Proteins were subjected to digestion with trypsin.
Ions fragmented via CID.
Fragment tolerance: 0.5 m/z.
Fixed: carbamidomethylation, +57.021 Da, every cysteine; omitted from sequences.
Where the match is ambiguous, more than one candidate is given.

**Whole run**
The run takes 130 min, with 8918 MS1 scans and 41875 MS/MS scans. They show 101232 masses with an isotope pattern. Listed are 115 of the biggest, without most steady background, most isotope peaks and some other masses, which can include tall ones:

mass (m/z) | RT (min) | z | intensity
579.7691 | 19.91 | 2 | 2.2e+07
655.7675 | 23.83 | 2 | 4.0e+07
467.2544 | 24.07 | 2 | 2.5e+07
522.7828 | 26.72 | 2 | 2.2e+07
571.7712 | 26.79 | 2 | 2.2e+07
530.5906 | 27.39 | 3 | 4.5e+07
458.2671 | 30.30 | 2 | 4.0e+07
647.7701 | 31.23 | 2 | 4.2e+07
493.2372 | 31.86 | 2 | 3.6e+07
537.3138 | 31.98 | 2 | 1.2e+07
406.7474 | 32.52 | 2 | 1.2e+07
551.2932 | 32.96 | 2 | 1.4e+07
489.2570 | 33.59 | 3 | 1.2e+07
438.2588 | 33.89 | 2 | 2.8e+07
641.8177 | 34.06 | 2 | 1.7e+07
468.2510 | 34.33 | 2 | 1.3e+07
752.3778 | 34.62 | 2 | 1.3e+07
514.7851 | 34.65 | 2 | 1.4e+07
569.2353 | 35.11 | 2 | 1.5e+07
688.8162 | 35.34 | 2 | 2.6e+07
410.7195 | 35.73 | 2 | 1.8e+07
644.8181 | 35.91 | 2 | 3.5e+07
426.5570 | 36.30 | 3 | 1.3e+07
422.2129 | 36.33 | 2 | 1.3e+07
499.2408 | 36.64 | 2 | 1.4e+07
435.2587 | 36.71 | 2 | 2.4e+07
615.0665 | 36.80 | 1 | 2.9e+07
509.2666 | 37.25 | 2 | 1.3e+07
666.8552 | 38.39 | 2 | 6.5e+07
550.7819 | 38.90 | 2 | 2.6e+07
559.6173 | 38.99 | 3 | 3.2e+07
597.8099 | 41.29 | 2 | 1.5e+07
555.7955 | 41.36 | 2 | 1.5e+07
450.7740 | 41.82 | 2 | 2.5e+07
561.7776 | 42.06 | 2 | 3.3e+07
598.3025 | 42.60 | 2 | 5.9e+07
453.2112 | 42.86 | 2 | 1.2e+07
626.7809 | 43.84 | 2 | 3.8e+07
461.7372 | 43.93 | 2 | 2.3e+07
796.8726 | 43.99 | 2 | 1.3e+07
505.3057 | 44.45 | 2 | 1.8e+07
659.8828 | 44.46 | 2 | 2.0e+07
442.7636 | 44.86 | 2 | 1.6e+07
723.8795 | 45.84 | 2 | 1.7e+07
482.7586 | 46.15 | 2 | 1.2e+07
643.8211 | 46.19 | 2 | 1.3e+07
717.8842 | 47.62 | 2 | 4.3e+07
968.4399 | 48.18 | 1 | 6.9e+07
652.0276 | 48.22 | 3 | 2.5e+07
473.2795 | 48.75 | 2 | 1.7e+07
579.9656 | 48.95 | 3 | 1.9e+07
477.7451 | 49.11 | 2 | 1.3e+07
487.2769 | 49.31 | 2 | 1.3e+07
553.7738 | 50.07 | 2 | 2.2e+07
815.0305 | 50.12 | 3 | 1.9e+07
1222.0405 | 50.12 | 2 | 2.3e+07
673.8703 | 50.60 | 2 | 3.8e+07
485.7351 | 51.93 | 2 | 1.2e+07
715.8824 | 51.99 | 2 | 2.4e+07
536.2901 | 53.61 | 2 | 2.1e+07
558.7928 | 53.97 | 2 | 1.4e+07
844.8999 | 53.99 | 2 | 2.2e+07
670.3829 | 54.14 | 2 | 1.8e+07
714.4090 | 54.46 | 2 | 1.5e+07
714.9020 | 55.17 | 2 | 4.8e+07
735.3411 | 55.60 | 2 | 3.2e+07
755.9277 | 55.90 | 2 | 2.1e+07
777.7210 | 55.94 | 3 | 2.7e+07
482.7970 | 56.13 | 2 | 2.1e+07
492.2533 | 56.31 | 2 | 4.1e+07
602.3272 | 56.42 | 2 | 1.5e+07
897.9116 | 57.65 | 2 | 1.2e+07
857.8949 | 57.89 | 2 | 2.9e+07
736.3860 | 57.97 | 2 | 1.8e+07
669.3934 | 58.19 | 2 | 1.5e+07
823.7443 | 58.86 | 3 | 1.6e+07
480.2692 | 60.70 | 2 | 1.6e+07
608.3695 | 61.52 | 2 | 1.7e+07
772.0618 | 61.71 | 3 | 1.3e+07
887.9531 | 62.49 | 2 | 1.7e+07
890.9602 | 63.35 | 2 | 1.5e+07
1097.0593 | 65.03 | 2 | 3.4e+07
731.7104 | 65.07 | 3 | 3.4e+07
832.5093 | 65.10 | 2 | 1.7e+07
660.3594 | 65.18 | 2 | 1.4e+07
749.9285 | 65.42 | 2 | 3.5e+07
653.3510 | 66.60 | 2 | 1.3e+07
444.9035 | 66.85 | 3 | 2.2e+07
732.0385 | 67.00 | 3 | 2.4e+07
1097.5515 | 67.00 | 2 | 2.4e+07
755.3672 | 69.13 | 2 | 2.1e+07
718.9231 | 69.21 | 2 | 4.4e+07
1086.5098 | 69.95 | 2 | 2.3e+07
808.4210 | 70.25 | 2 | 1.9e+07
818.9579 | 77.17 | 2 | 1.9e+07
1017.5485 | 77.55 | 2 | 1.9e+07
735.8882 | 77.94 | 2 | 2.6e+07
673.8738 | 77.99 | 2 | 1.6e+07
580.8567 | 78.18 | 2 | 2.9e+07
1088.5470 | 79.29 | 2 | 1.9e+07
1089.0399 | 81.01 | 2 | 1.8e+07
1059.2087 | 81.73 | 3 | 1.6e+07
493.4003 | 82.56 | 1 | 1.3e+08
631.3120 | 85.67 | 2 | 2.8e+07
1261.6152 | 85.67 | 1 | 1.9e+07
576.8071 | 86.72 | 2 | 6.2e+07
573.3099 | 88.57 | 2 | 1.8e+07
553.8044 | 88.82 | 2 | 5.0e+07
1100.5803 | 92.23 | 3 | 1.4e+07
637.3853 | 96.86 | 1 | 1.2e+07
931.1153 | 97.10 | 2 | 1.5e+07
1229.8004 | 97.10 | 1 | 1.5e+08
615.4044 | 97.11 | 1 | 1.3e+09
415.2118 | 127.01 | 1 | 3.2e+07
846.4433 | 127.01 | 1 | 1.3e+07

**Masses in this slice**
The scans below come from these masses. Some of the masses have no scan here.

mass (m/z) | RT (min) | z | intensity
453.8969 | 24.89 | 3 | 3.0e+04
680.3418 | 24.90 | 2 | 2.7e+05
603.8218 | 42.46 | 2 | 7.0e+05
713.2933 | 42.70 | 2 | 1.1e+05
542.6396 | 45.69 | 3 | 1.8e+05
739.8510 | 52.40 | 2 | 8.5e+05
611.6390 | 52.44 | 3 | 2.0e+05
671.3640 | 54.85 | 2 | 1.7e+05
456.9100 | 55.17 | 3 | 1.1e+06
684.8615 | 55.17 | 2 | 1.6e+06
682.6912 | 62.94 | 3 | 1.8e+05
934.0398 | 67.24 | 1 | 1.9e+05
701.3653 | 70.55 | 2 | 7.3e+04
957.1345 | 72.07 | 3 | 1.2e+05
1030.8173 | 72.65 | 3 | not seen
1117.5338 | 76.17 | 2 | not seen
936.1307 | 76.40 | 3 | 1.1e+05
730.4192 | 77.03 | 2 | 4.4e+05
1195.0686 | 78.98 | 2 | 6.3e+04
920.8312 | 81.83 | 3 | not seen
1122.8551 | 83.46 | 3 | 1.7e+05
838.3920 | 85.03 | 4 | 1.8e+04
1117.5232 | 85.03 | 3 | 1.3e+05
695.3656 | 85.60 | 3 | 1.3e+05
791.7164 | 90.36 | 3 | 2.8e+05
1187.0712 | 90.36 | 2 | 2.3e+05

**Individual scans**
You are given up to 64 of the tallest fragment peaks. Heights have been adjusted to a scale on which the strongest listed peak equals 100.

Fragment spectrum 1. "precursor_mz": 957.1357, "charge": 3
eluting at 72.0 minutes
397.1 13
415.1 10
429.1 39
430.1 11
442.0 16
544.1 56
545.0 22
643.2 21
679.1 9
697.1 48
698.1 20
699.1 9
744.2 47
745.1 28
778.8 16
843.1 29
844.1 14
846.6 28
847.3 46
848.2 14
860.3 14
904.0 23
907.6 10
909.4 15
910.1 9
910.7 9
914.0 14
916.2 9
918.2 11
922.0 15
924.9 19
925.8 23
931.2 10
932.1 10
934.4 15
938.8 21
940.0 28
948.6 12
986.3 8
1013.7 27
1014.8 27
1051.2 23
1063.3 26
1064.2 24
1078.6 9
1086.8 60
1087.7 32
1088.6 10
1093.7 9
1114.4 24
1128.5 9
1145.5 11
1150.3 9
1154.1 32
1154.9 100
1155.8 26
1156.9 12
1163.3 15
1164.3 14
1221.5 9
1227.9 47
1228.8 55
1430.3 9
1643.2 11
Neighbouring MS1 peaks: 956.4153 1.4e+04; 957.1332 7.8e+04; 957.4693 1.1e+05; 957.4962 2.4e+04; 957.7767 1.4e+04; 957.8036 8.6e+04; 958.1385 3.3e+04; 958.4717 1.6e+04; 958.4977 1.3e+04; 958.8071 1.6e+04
Best candidate: ITSLPGQPSGIDFDQYSGYVTVDPGAGK (0.90)
Marked peaks:
mz,ion
429.1,y5
544.1,y6
643.2,y7
744.2,y8
843.1,y9
1063.3,y11
1150.3,y12
1086.8,y21(2+)
1227.9,y24(2+)
415.1,b4
697.1,b7
1051.2,b11
860.3,b16(2+)
904.0,b17(2+)
1013.7,b19(2+)
1163.3,b22(2+)
397.1,b4-H2O
679.1,b7-H2O
778.8,y15(2+) or b15(2+)
430.1,y5+i
545.0,y6+i
698.1,b7+i
745.1,y8+i
844.1,y9+i

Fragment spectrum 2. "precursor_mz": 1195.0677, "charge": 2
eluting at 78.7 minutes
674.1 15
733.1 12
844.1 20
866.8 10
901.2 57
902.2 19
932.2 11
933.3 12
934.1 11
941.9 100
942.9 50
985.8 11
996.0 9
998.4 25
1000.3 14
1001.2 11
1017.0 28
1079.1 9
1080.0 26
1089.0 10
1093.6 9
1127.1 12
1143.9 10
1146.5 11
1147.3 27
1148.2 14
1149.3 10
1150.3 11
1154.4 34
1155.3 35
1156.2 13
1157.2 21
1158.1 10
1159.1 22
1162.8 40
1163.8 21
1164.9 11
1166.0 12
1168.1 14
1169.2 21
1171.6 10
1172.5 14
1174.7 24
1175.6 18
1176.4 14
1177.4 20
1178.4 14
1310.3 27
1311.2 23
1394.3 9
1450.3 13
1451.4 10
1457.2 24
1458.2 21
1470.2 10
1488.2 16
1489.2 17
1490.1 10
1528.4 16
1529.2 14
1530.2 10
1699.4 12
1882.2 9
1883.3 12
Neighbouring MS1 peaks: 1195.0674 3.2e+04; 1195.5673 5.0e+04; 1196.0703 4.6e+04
Best candidate: YDDLPEQAFYM(ox)VGGIDEVIAK (0.99)
Marked peaks:
mz,ion
674.1,y6
901.2,y9
1000.3,y10
1147.3,y11
1310.3,y12
1528.4,y14
941.9,y17(2+)
998.4,y18(2+)
733.1,b6
932.2,b8
1079.1,b9
1488.2,b12
1470.2,b12-H2O
844.1,y8 or b7-NH3
902.2,y9+i
1148.2,y11+i
1311.2,y12+i
1489.2,b12+i
1529.2,y14+i

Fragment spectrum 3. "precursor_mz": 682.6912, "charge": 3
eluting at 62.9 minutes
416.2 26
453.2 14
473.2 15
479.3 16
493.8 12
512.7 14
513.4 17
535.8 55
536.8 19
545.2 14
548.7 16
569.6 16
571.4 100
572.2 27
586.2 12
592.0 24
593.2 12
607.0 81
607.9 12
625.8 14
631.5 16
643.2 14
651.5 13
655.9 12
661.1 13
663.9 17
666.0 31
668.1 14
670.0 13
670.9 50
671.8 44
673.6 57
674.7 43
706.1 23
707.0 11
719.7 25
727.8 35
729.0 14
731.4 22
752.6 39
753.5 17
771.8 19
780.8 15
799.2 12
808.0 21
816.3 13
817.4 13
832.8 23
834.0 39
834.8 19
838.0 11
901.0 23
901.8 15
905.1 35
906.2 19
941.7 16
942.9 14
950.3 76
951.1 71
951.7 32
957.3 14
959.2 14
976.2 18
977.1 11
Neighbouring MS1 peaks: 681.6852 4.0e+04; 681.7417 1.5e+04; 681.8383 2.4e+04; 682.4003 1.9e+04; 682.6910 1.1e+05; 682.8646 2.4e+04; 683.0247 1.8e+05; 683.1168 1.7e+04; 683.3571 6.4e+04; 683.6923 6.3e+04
Best candidate: SLLRPDFQIAAQNCWVK (0.99)
Marked peaks:
mz,ion
592.0,y4
706.1,y5
834.0,y6
905.1,y7
976.2,y8
545.2,y9(2+)
957.3,b8
479.3,b8(2+)
535.8,b9(2+)
571.4,b10(2+)
607.0,b11(2+)
670.9,b12(2+)
727.8,b13(2+)
808.0,b14(2+)
901.0,b15(2+)
950.3,b16(2+)
707.0,y5+i
834.8,y6+i
906.2,y7+i
977.1,y8+i

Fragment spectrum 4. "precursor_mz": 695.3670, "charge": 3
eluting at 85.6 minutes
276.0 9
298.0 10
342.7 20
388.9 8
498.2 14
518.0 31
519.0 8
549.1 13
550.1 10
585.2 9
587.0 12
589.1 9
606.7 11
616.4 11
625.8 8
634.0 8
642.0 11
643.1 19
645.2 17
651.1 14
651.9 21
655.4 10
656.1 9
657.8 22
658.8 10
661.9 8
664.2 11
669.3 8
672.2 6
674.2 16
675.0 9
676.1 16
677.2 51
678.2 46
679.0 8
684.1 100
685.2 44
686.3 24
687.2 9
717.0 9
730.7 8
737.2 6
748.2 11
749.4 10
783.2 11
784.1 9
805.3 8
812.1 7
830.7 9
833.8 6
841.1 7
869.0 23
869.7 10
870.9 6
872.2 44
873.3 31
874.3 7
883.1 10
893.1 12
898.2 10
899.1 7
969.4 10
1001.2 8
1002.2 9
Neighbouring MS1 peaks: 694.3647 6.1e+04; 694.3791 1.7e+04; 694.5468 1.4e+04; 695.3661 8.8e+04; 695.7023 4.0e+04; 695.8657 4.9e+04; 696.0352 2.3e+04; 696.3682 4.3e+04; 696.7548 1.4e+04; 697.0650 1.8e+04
Best candidate: GDATMLQPTLMAAVPAILDR (0.90)
Marked peaks:
mz,ion
587.0,y5
684.1,y6
342.7,y6(2+)
783.2,y7
585.2,y11(2+)
748.2,y14(2+)
589.1,b6
717.0,b7
651.1,b13(2+)
841.1,b17(2+)
898.2,b9-NH3 or b18(2+)
685.2,y6+i

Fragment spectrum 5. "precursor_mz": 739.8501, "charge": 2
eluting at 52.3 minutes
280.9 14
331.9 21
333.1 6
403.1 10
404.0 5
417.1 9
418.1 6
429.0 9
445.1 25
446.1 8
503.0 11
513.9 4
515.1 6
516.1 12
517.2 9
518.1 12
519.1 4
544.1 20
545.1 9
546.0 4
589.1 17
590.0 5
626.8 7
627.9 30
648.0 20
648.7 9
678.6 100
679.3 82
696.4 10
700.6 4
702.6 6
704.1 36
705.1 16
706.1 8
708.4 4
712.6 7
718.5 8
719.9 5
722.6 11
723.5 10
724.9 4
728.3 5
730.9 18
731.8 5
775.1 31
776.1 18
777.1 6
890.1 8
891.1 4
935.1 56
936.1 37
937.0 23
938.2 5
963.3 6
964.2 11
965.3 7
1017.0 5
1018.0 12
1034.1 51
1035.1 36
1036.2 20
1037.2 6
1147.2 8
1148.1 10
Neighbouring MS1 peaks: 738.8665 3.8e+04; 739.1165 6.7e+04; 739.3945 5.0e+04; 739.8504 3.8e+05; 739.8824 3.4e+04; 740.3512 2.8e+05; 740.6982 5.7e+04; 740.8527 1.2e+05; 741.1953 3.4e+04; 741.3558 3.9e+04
Best candidate: SPFIVCADADIDR (0.99)
Marked peaks:
mz,ion
403.1,y3
518.1,y4
589.1,y5
704.1,y6
775.1,y7
935.1,y8
1034.1,y9
1147.2,y10
696.4,y12(2+)
331.9,b3
445.1,b4
544.1,b5
890.1,b8
417.1,a4
516.1,a5
730.9,p-H2O(2+)
446.1,b4+i
519.1,y4+i
545.1,b5+i
590.0,y5+i
705.1,y6+i
776.1,y7+i
891.1,b8+i
936.1,y8+i
1035.1,y9+i

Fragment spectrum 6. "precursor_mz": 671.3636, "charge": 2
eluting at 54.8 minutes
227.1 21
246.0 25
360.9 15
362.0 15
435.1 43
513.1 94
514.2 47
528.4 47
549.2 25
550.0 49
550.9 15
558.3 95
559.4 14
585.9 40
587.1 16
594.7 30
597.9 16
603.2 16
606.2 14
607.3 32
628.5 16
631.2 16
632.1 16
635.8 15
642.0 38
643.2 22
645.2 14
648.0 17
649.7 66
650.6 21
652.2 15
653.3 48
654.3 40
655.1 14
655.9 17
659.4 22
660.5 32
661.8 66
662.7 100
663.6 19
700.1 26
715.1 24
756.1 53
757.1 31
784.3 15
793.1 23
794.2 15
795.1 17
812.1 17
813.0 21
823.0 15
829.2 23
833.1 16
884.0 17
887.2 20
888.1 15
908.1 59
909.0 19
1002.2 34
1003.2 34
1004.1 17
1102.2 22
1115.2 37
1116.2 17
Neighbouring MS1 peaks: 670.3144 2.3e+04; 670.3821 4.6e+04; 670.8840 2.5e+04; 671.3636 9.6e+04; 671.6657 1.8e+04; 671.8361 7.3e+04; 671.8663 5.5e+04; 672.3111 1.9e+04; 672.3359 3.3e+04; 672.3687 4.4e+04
Best candidate: LLLDMNEPAVAR (0.99)
Marked peaks:
mz,ion
513.1,y5
642.0,y6
756.1,y7
887.2,y8
1002.2,y9
1115.2,y10
558.3,y10(2+)
585.9,b5
700.1,b6
829.2,b7
812.1,b7-NH3
587.1,b5+i
757.1,y7+i
1116.2,y10+i

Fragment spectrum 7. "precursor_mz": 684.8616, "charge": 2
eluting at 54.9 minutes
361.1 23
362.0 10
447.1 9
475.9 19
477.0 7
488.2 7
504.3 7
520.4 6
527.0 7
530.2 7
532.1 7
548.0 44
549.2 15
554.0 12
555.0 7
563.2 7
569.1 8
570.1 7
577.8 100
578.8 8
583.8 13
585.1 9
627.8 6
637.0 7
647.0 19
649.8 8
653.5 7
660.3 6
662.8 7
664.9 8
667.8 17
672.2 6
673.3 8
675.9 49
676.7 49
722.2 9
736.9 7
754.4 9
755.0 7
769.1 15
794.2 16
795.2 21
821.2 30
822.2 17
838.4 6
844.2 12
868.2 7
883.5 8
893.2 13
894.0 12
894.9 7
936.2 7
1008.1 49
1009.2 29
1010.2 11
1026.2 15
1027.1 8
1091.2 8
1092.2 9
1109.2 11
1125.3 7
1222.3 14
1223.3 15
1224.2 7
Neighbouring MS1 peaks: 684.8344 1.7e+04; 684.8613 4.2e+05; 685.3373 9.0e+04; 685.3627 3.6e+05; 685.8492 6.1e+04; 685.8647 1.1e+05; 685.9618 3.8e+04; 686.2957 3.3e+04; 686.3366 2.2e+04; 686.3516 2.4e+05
Best candidate: RFEDVFVDTLK (0.99)
Marked peaks:
mz,ion
361.1,y3
475.9,y4
722.2,y6
821.2,y7
936.2,y8
548.0,b4
647.0,b5
794.2,b6
893.2,b7
447.1,b7(2+)
1008.1,b8
1109.2,b9
1222.3,b10
1091.2,b9-H2O
1092.2,b9-NH3
675.9,p-H2O(2+)
676.7,p-NH3(2+)
477.0,y4+i
549.2,b4+i
822.2,y7+i
1009.2,b8+i

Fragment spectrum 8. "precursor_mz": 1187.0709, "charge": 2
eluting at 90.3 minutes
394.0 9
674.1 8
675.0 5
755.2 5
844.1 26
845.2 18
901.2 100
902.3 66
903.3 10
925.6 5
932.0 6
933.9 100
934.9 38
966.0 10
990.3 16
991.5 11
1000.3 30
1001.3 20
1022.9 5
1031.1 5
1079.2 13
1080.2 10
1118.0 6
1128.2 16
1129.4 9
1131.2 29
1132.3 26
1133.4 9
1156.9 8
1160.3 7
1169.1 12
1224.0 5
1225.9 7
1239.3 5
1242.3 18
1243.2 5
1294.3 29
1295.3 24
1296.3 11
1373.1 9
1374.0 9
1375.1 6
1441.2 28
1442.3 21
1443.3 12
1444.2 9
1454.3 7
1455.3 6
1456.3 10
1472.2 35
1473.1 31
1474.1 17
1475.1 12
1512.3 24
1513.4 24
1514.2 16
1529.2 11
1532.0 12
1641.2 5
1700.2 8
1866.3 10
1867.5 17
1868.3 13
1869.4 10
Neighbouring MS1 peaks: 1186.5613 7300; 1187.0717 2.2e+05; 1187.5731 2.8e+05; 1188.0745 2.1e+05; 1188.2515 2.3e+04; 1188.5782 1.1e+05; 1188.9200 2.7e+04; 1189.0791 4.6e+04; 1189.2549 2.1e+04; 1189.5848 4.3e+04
Relative to scan 2, the neutral mass is about 15.99 Da lighter. The peaks in common include scan 2's b8, b9, y6, y9 and y10. Moved by the same mass, divided by the ion's charge: that scan's b12 to 1472.2, y11 to 1131.2, y12 to 1294.3, y17(2+) to 933.9, y18(2+) to 990.3.
Best candidate: YDDLPEQAFYMVGGIDEVIAK (0.99)
Marked peaks:
mz,ion
674.1,y6
844.1,y8
901.2,y9
1000.3,y10
1131.2,y11
1294.3,y12
933.9,y17(2+)
990.3,y18(2+)
394.0,b3
932.0,b8
1079.2,b9
1242.3,b10
1373.1,b11
1472.2,b12
1529.2,b13
1224.0,b10-H2O
1454.3,b12-H2O
1512.3,b13-NH3 or y14
845.2,y8+i
902.3,y9+i
1001.3,y10+i
1080.2,b9+i
1132.3,y11+i
1243.2,b10+i
1295.3,y12+i
1374.0,b11+i
1473.1,b12+i

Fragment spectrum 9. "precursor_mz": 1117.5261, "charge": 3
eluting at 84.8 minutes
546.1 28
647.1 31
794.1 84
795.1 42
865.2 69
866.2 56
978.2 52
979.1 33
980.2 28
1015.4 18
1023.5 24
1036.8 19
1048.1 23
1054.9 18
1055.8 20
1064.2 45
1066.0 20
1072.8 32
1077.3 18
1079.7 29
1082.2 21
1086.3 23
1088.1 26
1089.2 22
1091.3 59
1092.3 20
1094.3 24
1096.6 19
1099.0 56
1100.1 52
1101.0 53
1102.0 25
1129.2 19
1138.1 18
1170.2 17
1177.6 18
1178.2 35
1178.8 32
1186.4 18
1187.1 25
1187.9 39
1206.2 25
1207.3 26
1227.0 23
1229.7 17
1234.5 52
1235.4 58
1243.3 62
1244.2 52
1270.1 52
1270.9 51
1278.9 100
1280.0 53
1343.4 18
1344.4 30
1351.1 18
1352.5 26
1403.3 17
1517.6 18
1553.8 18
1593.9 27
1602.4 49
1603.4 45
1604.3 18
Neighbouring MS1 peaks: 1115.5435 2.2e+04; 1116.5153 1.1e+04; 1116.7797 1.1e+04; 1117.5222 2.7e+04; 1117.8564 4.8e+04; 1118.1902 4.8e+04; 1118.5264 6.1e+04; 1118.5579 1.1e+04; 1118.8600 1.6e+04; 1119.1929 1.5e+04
Best candidate: MTLSHDNTGPDPSWDVEYVEVIAFTDNAVK (0.90)
Marked peaks:
mz,ion
546.1,y5
647.1,y6
794.1,y7
865.2,y8
978.2,y9
1077.3,y10
1206.2,y11
1091.3,y19(2+)
1023.5,b18(2+)
1072.8,b19(2+)
1187.1,b21(2+)
1243.3,b22(2+)
1278.9,b23(2+)
1352.5,b24(2+)
1403.3,b25(2+)
1517.6,b27(2+)
1602.4,b29(2+)
1234.5,b22-H2O(2+)
1343.4,b24-H2O(2+)
795.1,y7+i
979.1,y9+i

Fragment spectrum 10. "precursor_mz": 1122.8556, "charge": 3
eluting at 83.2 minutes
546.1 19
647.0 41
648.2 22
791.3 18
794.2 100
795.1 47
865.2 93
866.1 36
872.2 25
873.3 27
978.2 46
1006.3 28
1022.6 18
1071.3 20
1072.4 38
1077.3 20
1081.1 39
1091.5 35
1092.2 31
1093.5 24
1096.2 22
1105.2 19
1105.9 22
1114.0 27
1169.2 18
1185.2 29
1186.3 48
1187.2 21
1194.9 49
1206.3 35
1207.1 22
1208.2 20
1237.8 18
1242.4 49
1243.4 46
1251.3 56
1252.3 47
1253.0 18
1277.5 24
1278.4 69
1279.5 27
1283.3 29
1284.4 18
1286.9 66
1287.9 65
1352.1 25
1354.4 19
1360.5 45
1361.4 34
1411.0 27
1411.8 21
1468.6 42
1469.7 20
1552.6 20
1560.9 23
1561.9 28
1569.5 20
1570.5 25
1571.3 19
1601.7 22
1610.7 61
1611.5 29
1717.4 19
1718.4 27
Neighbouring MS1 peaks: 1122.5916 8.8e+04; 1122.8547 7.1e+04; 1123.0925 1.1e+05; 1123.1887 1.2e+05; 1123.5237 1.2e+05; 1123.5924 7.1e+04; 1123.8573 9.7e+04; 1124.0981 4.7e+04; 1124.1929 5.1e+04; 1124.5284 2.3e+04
Against scan 9, this peptide measures about 15.99 Da heavier. Recurring here: that scan's y5, y6, y7, y8, y9, y10, y11 and y19(2+). Shifted by that mass, divided by the ion's charge: that scan's b19(2+) to 1081.1, b21(2+) to 1194.9, b22(2+) to 1251.3, b23(2+) to 1286.9, b24(2+) to 1360.5.
Best candidate: M(ox)TLSHDNTGPDPSWDVEYVEVIAFTDNAVK (0.85); anything else (0.15)
Marked peaks:
mz,ion
546.1,y5
647.0,y6
794.2,y7
865.2,y8
978.2,y9
1077.3,y10
1206.3,y11
1468.6,y13
1091.5,y19(2+)
1185.2,b11
1081.1,b19(2+)
1194.9,b21(2+)
1251.3,b22(2+)
1286.9,b23(2+)
1360.5,b24(2+)
1411.0,b25(2+)
1560.9,b28(2+)
1610.7,b29(2+)
1242.4,b22-H2O(2+)
1601.7,b29-H2O(2+) or y29-NH3(2+)
648.2,y6+i
795.1,y7+i
866.1,y8+i
1207.1,y11+i
1469.7,y13+i

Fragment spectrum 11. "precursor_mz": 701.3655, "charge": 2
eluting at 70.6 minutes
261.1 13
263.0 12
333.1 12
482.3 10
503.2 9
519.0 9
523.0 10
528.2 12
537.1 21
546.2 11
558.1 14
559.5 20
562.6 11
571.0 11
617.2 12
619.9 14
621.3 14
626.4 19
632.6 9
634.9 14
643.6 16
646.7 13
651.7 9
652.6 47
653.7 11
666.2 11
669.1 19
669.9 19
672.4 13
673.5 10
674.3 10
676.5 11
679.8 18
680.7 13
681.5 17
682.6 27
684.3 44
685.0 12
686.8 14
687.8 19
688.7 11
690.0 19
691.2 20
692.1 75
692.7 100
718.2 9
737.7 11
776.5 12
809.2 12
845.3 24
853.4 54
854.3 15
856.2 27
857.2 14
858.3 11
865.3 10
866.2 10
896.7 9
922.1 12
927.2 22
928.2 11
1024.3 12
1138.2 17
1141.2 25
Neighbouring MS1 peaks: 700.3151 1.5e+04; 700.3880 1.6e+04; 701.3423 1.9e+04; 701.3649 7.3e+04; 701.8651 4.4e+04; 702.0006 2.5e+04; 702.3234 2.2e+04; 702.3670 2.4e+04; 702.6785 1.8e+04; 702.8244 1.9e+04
Best candidate: LM(ox)TLAGVYGFWK (0.98)
Marked peaks:
mz,ion
333.1,y2
537.1,y4
856.2,y7
927.2,y8
1141.2,y10
261.1,b2
546.2,b5
865.3,b8
922.1,b9
519.0,y4-H2O
528.2,b5-H2O
684.3,b7-H2O
692.1,p-H2O(2+)
857.2,y7+i
928.2,y8+i

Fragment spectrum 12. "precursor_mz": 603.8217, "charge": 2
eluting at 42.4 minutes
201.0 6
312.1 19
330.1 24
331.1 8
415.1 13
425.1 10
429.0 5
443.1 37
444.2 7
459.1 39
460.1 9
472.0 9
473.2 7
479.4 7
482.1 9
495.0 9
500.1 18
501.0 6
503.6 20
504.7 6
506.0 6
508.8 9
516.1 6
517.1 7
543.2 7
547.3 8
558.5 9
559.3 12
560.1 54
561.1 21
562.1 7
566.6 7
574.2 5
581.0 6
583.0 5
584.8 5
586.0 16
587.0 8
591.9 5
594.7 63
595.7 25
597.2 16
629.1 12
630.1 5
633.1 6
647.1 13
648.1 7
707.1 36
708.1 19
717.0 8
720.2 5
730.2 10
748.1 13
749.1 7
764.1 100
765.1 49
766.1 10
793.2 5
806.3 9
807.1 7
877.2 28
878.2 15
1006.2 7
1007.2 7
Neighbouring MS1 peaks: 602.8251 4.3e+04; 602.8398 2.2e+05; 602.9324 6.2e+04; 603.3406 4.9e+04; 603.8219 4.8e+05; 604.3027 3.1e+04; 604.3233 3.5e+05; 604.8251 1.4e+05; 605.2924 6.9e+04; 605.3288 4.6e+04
Best candidate: LSELGFTPAGSK (0.99)
Marked peaks:
mz,ion
459.1,y5
560.1,y6
707.1,y7
764.1,y8
877.2,y9
1006.2,y10
503.6,y10(2+)
547.3,y11(2+)
201.0,b2
330.1,b3
443.1,b4
500.1,b5
647.1,b6
748.1,b7
543.2,y6-NH3
425.1,b4-H2O
482.1,b5-H2O
629.1,b6-H2O
730.2,b7-H2O
415.1,a4
472.0,a5
720.2,a7
594.7,p-H2O(2+)
444.2,b4+i
460.1,y5+i
501.0,b5+i
561.1,y6+i
630.1,b6-H2O+i
648.1,b6+i
708.1,y7+i
749.1,b7+i
765.1,y8+i
878.2,y9+i

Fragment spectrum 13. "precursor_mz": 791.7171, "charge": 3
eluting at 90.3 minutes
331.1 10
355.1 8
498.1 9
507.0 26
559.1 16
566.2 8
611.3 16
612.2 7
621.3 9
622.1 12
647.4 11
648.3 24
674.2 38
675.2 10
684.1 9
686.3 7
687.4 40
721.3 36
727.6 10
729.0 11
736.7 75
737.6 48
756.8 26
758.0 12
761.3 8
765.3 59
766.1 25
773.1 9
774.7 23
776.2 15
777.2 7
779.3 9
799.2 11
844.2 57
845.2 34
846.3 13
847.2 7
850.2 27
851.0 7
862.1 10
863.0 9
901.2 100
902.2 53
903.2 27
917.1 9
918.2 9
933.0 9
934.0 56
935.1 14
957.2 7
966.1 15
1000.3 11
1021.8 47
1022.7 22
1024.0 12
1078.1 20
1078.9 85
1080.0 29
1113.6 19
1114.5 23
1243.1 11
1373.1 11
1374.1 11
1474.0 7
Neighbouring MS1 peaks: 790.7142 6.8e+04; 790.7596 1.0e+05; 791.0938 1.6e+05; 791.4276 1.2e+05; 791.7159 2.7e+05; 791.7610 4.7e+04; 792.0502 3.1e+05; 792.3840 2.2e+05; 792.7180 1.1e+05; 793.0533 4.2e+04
Same neutral mass as scan 8, at another charge and at about the same time. The peaks in common include that scan's y6, y8, y9, y10 and y17(2+).
Best candidate: YDDLPEQAFYMVGGIDEVIAK (0.99)
Marked peaks:
mz,ion
331.1,y3
559.1,y5
674.2,y6
844.2,y8
901.2,y9
1000.3,y10
566.2,y11(2+)
721.3,y13(2+)
756.8,y14(2+)
934.0,y17(2+)
507.0,b4
622.1,b10(2+)
687.4,b11(2+)
736.7,b12(2+)
765.3,b13(2+)
850.2,b15(2+)
1021.8,b18(2+)
1078.9,b19(2+)
727.6,b12-H2O(2+)
1114.5,b20(2+) or y11-NH3
675.2,y6+i
845.2,y8+i
902.2,y9+i

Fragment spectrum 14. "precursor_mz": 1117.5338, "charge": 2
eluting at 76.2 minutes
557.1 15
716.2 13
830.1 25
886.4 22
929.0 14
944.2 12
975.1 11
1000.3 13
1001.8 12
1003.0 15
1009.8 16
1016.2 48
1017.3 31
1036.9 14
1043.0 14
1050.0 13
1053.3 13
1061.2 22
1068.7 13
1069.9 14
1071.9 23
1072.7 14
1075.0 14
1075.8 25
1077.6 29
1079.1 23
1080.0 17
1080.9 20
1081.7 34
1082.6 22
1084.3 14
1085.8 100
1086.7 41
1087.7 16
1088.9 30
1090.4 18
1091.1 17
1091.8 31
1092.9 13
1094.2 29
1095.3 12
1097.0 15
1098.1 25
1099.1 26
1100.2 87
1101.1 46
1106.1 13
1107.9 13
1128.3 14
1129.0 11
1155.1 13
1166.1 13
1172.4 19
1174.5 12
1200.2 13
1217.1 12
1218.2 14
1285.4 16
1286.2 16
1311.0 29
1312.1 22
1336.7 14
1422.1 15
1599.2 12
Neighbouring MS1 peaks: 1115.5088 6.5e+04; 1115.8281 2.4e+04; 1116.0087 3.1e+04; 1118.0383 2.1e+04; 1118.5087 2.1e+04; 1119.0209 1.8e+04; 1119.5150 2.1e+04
Best candidate: ETEYYDFLGVSVDASPAEIK selected as M+1 (0.40); anything else (0.60)
Marked peaks:
mz,ion
557.1,y5
830.1,y8
1016.2,y10
1172.4,y12
1285.4,y13
1001.8,y18(2+)
1061.2,b8
1217.1,b10
1100.2,b9-H2O
1107.9,p-H2O(2+)
1017.3,y10+i
1101.1,b9-H2O+i

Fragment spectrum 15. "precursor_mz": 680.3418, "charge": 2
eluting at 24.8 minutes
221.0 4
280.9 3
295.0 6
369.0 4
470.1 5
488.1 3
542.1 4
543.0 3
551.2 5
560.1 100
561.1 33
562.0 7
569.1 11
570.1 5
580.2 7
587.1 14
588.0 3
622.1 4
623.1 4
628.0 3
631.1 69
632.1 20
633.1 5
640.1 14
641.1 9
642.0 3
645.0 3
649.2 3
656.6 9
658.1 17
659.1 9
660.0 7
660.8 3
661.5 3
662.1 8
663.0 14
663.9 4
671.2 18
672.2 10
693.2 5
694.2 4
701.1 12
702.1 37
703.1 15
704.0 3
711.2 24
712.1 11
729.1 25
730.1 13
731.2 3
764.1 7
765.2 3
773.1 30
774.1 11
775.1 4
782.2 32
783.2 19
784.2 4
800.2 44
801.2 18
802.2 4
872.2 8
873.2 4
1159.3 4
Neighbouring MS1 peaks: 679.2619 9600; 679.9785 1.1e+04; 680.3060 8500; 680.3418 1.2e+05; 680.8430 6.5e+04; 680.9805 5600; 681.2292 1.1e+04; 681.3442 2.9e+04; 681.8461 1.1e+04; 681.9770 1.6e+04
Best candidate: TVSEAVAAAPDNSK (0.90)
Marked peaks:
mz,ion
560.1,y5
631.1,y6
702.1,y7
773.1,y8
872.2,y9
1159.3,y12
580.2,y12(2+)
488.1,b5
587.1,b6
658.1,b7
729.1,b8
800.2,b9
542.1,y5-H2O
470.1,b5-H2O
569.1,b6-H2O
640.1,b7-H2O
711.2,b8-H2O
782.2,b9-H2O
701.1,a8
671.2,p-H2O(2+)
561.1,y5+i
588.0,b6+i
632.1,y6+i
659.1,b7+i
703.1,y7+i
712.1,b8-H2O+i
730.1,b8+i
774.1,y8+i
783.2,b9-H2O+i
801.2,b9+i
873.2,y9+i

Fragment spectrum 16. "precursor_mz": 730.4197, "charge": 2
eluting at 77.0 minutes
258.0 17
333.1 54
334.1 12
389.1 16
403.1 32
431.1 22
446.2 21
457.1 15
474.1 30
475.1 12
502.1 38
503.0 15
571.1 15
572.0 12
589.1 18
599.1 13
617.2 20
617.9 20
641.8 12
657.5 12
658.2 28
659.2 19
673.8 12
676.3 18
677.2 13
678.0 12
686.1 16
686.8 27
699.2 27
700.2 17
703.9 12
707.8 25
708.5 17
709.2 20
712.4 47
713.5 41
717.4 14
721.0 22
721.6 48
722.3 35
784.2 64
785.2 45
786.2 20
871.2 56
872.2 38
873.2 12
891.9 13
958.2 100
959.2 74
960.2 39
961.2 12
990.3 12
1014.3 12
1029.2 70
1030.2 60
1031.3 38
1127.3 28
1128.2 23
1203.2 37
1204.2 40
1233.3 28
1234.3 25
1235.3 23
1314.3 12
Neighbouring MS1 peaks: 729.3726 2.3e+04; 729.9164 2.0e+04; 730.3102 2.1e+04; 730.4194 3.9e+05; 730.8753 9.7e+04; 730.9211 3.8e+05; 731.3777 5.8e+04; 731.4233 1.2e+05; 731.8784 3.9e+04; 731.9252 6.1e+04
Best candidate: LLGFASSPIQIWK (0.99)
Marked peaks:
mz,ion
333.1,y2
446.2,y3
784.2,y6
871.2,y7
958.2,y8
1029.2,y9
1233.3,y11
617.2,y11(2+)
673.8,y12(2+)
431.1,b4
502.1,b5
589.1,b6
676.3,b7
1014.3,b10
1127.3,b11
571.1,b6-H2O
658.2,b7-H2O
721.0,p-H2O(2+)
503.0,b5+i
872.2,y7+i
959.2,y8+i
1128.2,b11+i
1234.3,y11+i

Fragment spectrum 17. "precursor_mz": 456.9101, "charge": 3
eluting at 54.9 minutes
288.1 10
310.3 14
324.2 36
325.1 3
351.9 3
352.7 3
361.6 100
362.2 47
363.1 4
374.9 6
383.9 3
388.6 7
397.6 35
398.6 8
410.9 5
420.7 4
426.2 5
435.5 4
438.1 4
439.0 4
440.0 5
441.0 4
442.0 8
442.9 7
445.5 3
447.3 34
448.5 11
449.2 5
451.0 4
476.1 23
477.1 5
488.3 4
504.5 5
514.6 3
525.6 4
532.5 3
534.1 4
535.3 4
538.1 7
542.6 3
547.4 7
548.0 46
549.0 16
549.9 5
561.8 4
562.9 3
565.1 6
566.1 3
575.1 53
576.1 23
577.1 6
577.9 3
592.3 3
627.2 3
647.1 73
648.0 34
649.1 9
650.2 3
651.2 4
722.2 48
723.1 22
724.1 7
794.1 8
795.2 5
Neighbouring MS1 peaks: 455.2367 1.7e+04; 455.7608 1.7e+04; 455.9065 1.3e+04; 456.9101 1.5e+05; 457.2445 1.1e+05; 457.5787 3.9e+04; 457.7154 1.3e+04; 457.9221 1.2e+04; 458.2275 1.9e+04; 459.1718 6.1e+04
Same neutral mass as scan 7, at another charge and at about the same time. Recurring here: that scan's b4, b5, b6, b7(2+), y4 and y6.
Best candidate: RFEDVFVDTLK (0.95)
Marked peaks:
mz,ion
476.1,y4
575.1,y5
288.1,y5(2+)
722.2,y6
361.6,y6(2+)
548.0,b4
647.1,b5
324.2,b5(2+)
794.1,b6
397.6,b6(2+)
447.3,b7(2+)
477.1,y4+i
549.0,b4+i
576.1,y5+i
648.0,b5+i
723.1,y6+i

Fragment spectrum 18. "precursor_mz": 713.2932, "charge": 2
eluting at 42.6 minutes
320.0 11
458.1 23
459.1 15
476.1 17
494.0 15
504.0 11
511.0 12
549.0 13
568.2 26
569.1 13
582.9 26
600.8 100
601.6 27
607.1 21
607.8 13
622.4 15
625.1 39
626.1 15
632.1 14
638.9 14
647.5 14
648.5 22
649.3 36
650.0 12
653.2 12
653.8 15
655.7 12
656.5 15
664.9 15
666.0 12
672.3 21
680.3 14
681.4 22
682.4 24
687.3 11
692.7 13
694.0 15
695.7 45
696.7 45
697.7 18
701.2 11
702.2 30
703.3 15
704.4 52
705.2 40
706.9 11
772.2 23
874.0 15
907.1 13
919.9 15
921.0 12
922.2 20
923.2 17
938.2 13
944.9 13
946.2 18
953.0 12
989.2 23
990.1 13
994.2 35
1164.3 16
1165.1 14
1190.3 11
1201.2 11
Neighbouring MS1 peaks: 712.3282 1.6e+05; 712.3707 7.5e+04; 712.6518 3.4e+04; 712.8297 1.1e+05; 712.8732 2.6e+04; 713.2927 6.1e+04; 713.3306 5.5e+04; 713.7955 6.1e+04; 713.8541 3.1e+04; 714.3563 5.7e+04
Best candidate: (ac)-SCFGCFGGGAAHR (0.99)
Marked peaks:
mz,ion
511.0,y5
568.2,y6
625.1,y7
772.2,y8
989.2,y10
494.0,b4
476.1,b4-H2O
704.4,p-H2O(2+)
569.1,y6+i
990.1,y10+i

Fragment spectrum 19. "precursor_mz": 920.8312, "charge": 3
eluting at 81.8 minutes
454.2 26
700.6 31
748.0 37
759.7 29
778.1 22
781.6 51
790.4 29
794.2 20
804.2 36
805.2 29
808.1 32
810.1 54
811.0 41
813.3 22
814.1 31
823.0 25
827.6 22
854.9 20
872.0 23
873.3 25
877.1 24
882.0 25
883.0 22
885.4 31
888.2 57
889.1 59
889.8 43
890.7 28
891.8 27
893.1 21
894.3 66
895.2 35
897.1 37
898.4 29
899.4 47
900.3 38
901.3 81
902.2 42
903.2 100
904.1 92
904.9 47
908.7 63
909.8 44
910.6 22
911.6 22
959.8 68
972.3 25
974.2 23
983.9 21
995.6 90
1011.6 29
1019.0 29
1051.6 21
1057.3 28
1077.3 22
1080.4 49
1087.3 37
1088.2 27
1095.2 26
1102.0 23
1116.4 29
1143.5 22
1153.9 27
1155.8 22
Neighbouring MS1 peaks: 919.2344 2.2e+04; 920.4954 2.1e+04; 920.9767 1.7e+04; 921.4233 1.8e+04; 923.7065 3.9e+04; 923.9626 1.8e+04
Best candidate: no confident match

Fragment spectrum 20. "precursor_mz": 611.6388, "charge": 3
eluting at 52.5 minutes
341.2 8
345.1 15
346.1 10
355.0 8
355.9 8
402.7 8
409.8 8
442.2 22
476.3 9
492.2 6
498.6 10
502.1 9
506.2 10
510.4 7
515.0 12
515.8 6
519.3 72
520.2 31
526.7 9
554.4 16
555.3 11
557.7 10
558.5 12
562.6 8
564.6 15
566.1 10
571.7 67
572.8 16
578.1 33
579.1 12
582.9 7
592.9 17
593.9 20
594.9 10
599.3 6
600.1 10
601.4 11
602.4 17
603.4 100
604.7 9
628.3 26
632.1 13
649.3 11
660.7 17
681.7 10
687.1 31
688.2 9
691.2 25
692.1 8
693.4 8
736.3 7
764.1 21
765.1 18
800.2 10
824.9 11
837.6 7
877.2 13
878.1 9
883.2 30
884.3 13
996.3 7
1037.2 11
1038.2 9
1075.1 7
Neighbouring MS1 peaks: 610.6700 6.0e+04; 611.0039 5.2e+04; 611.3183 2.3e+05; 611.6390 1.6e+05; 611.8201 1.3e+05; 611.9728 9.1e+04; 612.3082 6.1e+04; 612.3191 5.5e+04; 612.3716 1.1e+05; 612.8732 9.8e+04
Best candidate: SSLNHDDIFILDTQSK (0.90)
Marked peaks:
mz,ion
578.1,y5
402.7,y7(2+)
476.3,y8(2+)
582.9,y15(3+)
571.7,b10(2+)
628.3,b11(2+)
736.3,b13(2+)
579.1,y5+i

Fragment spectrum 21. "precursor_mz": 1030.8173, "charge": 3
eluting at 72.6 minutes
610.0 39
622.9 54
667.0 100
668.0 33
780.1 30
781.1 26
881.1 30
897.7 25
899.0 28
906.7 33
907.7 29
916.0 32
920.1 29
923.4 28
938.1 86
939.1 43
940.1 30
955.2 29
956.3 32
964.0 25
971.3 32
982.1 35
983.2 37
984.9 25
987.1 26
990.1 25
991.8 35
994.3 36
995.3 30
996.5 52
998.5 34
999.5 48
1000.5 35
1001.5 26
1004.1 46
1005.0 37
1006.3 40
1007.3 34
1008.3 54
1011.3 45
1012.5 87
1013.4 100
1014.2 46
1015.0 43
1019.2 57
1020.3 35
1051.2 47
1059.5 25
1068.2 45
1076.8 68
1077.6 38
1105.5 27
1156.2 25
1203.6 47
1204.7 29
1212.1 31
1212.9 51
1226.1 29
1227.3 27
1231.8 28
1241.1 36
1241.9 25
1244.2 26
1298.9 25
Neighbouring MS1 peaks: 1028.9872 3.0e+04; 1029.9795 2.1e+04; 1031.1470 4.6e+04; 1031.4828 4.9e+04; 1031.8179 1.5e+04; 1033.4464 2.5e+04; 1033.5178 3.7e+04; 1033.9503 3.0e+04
Best candidate: EQLEGADNKPELCSQLGAVLGTLGDCCR (0.90)
Marked peaks:
mz,ion
610.0,y4
667.0,y5
780.1,y6
881.1,y7
938.1,y8
1051.2,y9
906.7,b16(2+)
971.3,b18(2+)
1076.8,b20(2+)
1105.5,b21(2+)
1156.2,b22(2+)
1212.9,b23(2+)
1241.1,b24(2+)
1298.9,b25(2+)
920.1,y8-H2O
1231.8,y22(2+) or b24-H2O(2+)
668.0,y5+i
939.1,y8+i

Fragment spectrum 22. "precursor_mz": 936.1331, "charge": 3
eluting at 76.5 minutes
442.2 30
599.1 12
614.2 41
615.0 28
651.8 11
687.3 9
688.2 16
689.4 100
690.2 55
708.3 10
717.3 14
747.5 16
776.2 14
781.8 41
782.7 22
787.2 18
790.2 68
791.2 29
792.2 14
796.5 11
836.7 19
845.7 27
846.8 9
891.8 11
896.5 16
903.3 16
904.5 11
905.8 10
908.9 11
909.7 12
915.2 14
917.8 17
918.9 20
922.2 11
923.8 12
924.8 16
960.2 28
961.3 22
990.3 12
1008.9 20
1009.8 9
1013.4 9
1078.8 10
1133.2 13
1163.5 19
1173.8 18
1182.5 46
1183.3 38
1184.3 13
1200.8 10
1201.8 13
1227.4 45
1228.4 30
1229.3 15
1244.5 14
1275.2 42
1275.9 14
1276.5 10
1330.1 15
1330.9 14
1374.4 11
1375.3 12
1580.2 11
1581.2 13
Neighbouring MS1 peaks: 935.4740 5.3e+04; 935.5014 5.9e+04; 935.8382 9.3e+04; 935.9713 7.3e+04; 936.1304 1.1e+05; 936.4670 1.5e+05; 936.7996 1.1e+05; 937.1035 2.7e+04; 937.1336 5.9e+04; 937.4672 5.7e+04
Best candidate: IGHCNQANNM(ox)YLFPGIGLGTLLSGSR (0.90)
Marked peaks:
mz,ion
790.2,y8
903.3,y9
960.2,y10
1227.4,y13
614.2,y13(2+)
1374.4,y14
688.2,y14(2+)
1013.4,y19(2+)
923.8,b16(2+)
1008.9,b18(2+)
1200.8,b22(2+)
1244.5,b23(2+)
1078.8,b20-H2O(2+)
791.2,y8+i
904.5,y9+i
1228.4,y13+i

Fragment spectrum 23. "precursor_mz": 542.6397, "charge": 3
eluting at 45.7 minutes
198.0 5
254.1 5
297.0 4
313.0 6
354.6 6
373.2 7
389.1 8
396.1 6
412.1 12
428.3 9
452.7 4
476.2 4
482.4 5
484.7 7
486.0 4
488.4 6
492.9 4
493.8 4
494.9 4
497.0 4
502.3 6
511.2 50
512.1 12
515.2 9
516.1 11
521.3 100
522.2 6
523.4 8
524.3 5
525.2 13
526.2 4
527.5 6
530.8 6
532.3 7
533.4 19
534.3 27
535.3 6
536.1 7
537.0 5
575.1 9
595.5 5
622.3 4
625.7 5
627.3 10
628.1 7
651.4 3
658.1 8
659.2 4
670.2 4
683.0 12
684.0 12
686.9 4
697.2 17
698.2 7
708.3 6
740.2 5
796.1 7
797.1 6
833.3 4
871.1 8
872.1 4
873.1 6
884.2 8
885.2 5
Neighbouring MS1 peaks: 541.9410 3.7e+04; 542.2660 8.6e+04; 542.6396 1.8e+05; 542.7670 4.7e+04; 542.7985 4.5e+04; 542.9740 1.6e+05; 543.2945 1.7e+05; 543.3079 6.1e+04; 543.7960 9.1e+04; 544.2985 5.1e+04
Best candidate: RPKPGGDM(ox)ILGDLLK (0.99)
Marked peaks:
mz,ion
373.2,y3
488.4,y4
686.9,y13(2+)
254.1,b2
708.3,b7
428.3,b8(2+)
627.3,b12(2+)

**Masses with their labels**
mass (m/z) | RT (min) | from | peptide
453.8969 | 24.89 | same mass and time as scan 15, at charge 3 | TVSEAVAAAPDNSK
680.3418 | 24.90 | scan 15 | TVSEAVAAAPDNSK
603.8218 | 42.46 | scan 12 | LSELGFTPAGSK
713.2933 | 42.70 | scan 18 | (ac)-SCFGCFGGGAAHR
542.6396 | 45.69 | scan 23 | RPKPGGDM(ox)ILGDLLK
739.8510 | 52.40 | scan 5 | SPFIVCADADIDR
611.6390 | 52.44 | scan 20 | SSLNHDDIFILDTQSK
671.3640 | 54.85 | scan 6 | LLLDMNEPAVAR
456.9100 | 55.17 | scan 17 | RFEDVFVDTLK
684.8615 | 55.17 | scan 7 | RFEDVFVDTLK
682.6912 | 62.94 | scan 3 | SLLRPDFQIAAQNCWVK
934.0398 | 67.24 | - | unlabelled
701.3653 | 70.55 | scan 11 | LM(ox)TLAGVYGFWK
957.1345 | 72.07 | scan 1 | ITSLPGQPSGIDFDQYSGYVTVDPGAGK
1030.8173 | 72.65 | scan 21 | EQLEGADNKPELCSQLGAVLGTLGDCCR
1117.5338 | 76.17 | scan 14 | ETEYYDFLGVSVDASPAEIK selected as M+1 (only a guess)
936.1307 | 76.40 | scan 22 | IGHCNQANNM(ox)YLFPGIGLGTLLSGSR
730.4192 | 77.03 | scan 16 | LLGFASSPIQIWK
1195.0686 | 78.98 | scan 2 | YDDLPEQAFYM(ox)VGGIDEVIAK
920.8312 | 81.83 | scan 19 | unlabelled
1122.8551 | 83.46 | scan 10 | M(ox)TLSHDNTGPDPSWDVEYVEVIAFTDNAVK
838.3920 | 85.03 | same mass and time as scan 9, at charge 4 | MTLSHDNTGPDPSWDVEYVEVIAFTDNAVK
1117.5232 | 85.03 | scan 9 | MTLSHDNTGPDPSWDVEYVEVIAFTDNAVK
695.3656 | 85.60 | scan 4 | GDATMLQPTLMAAVPAILDR
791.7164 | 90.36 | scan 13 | YDDLPEQAFYMVGGIDEVIAK
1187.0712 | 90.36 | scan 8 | YDDLPEQAFYMVGGIDEVIAK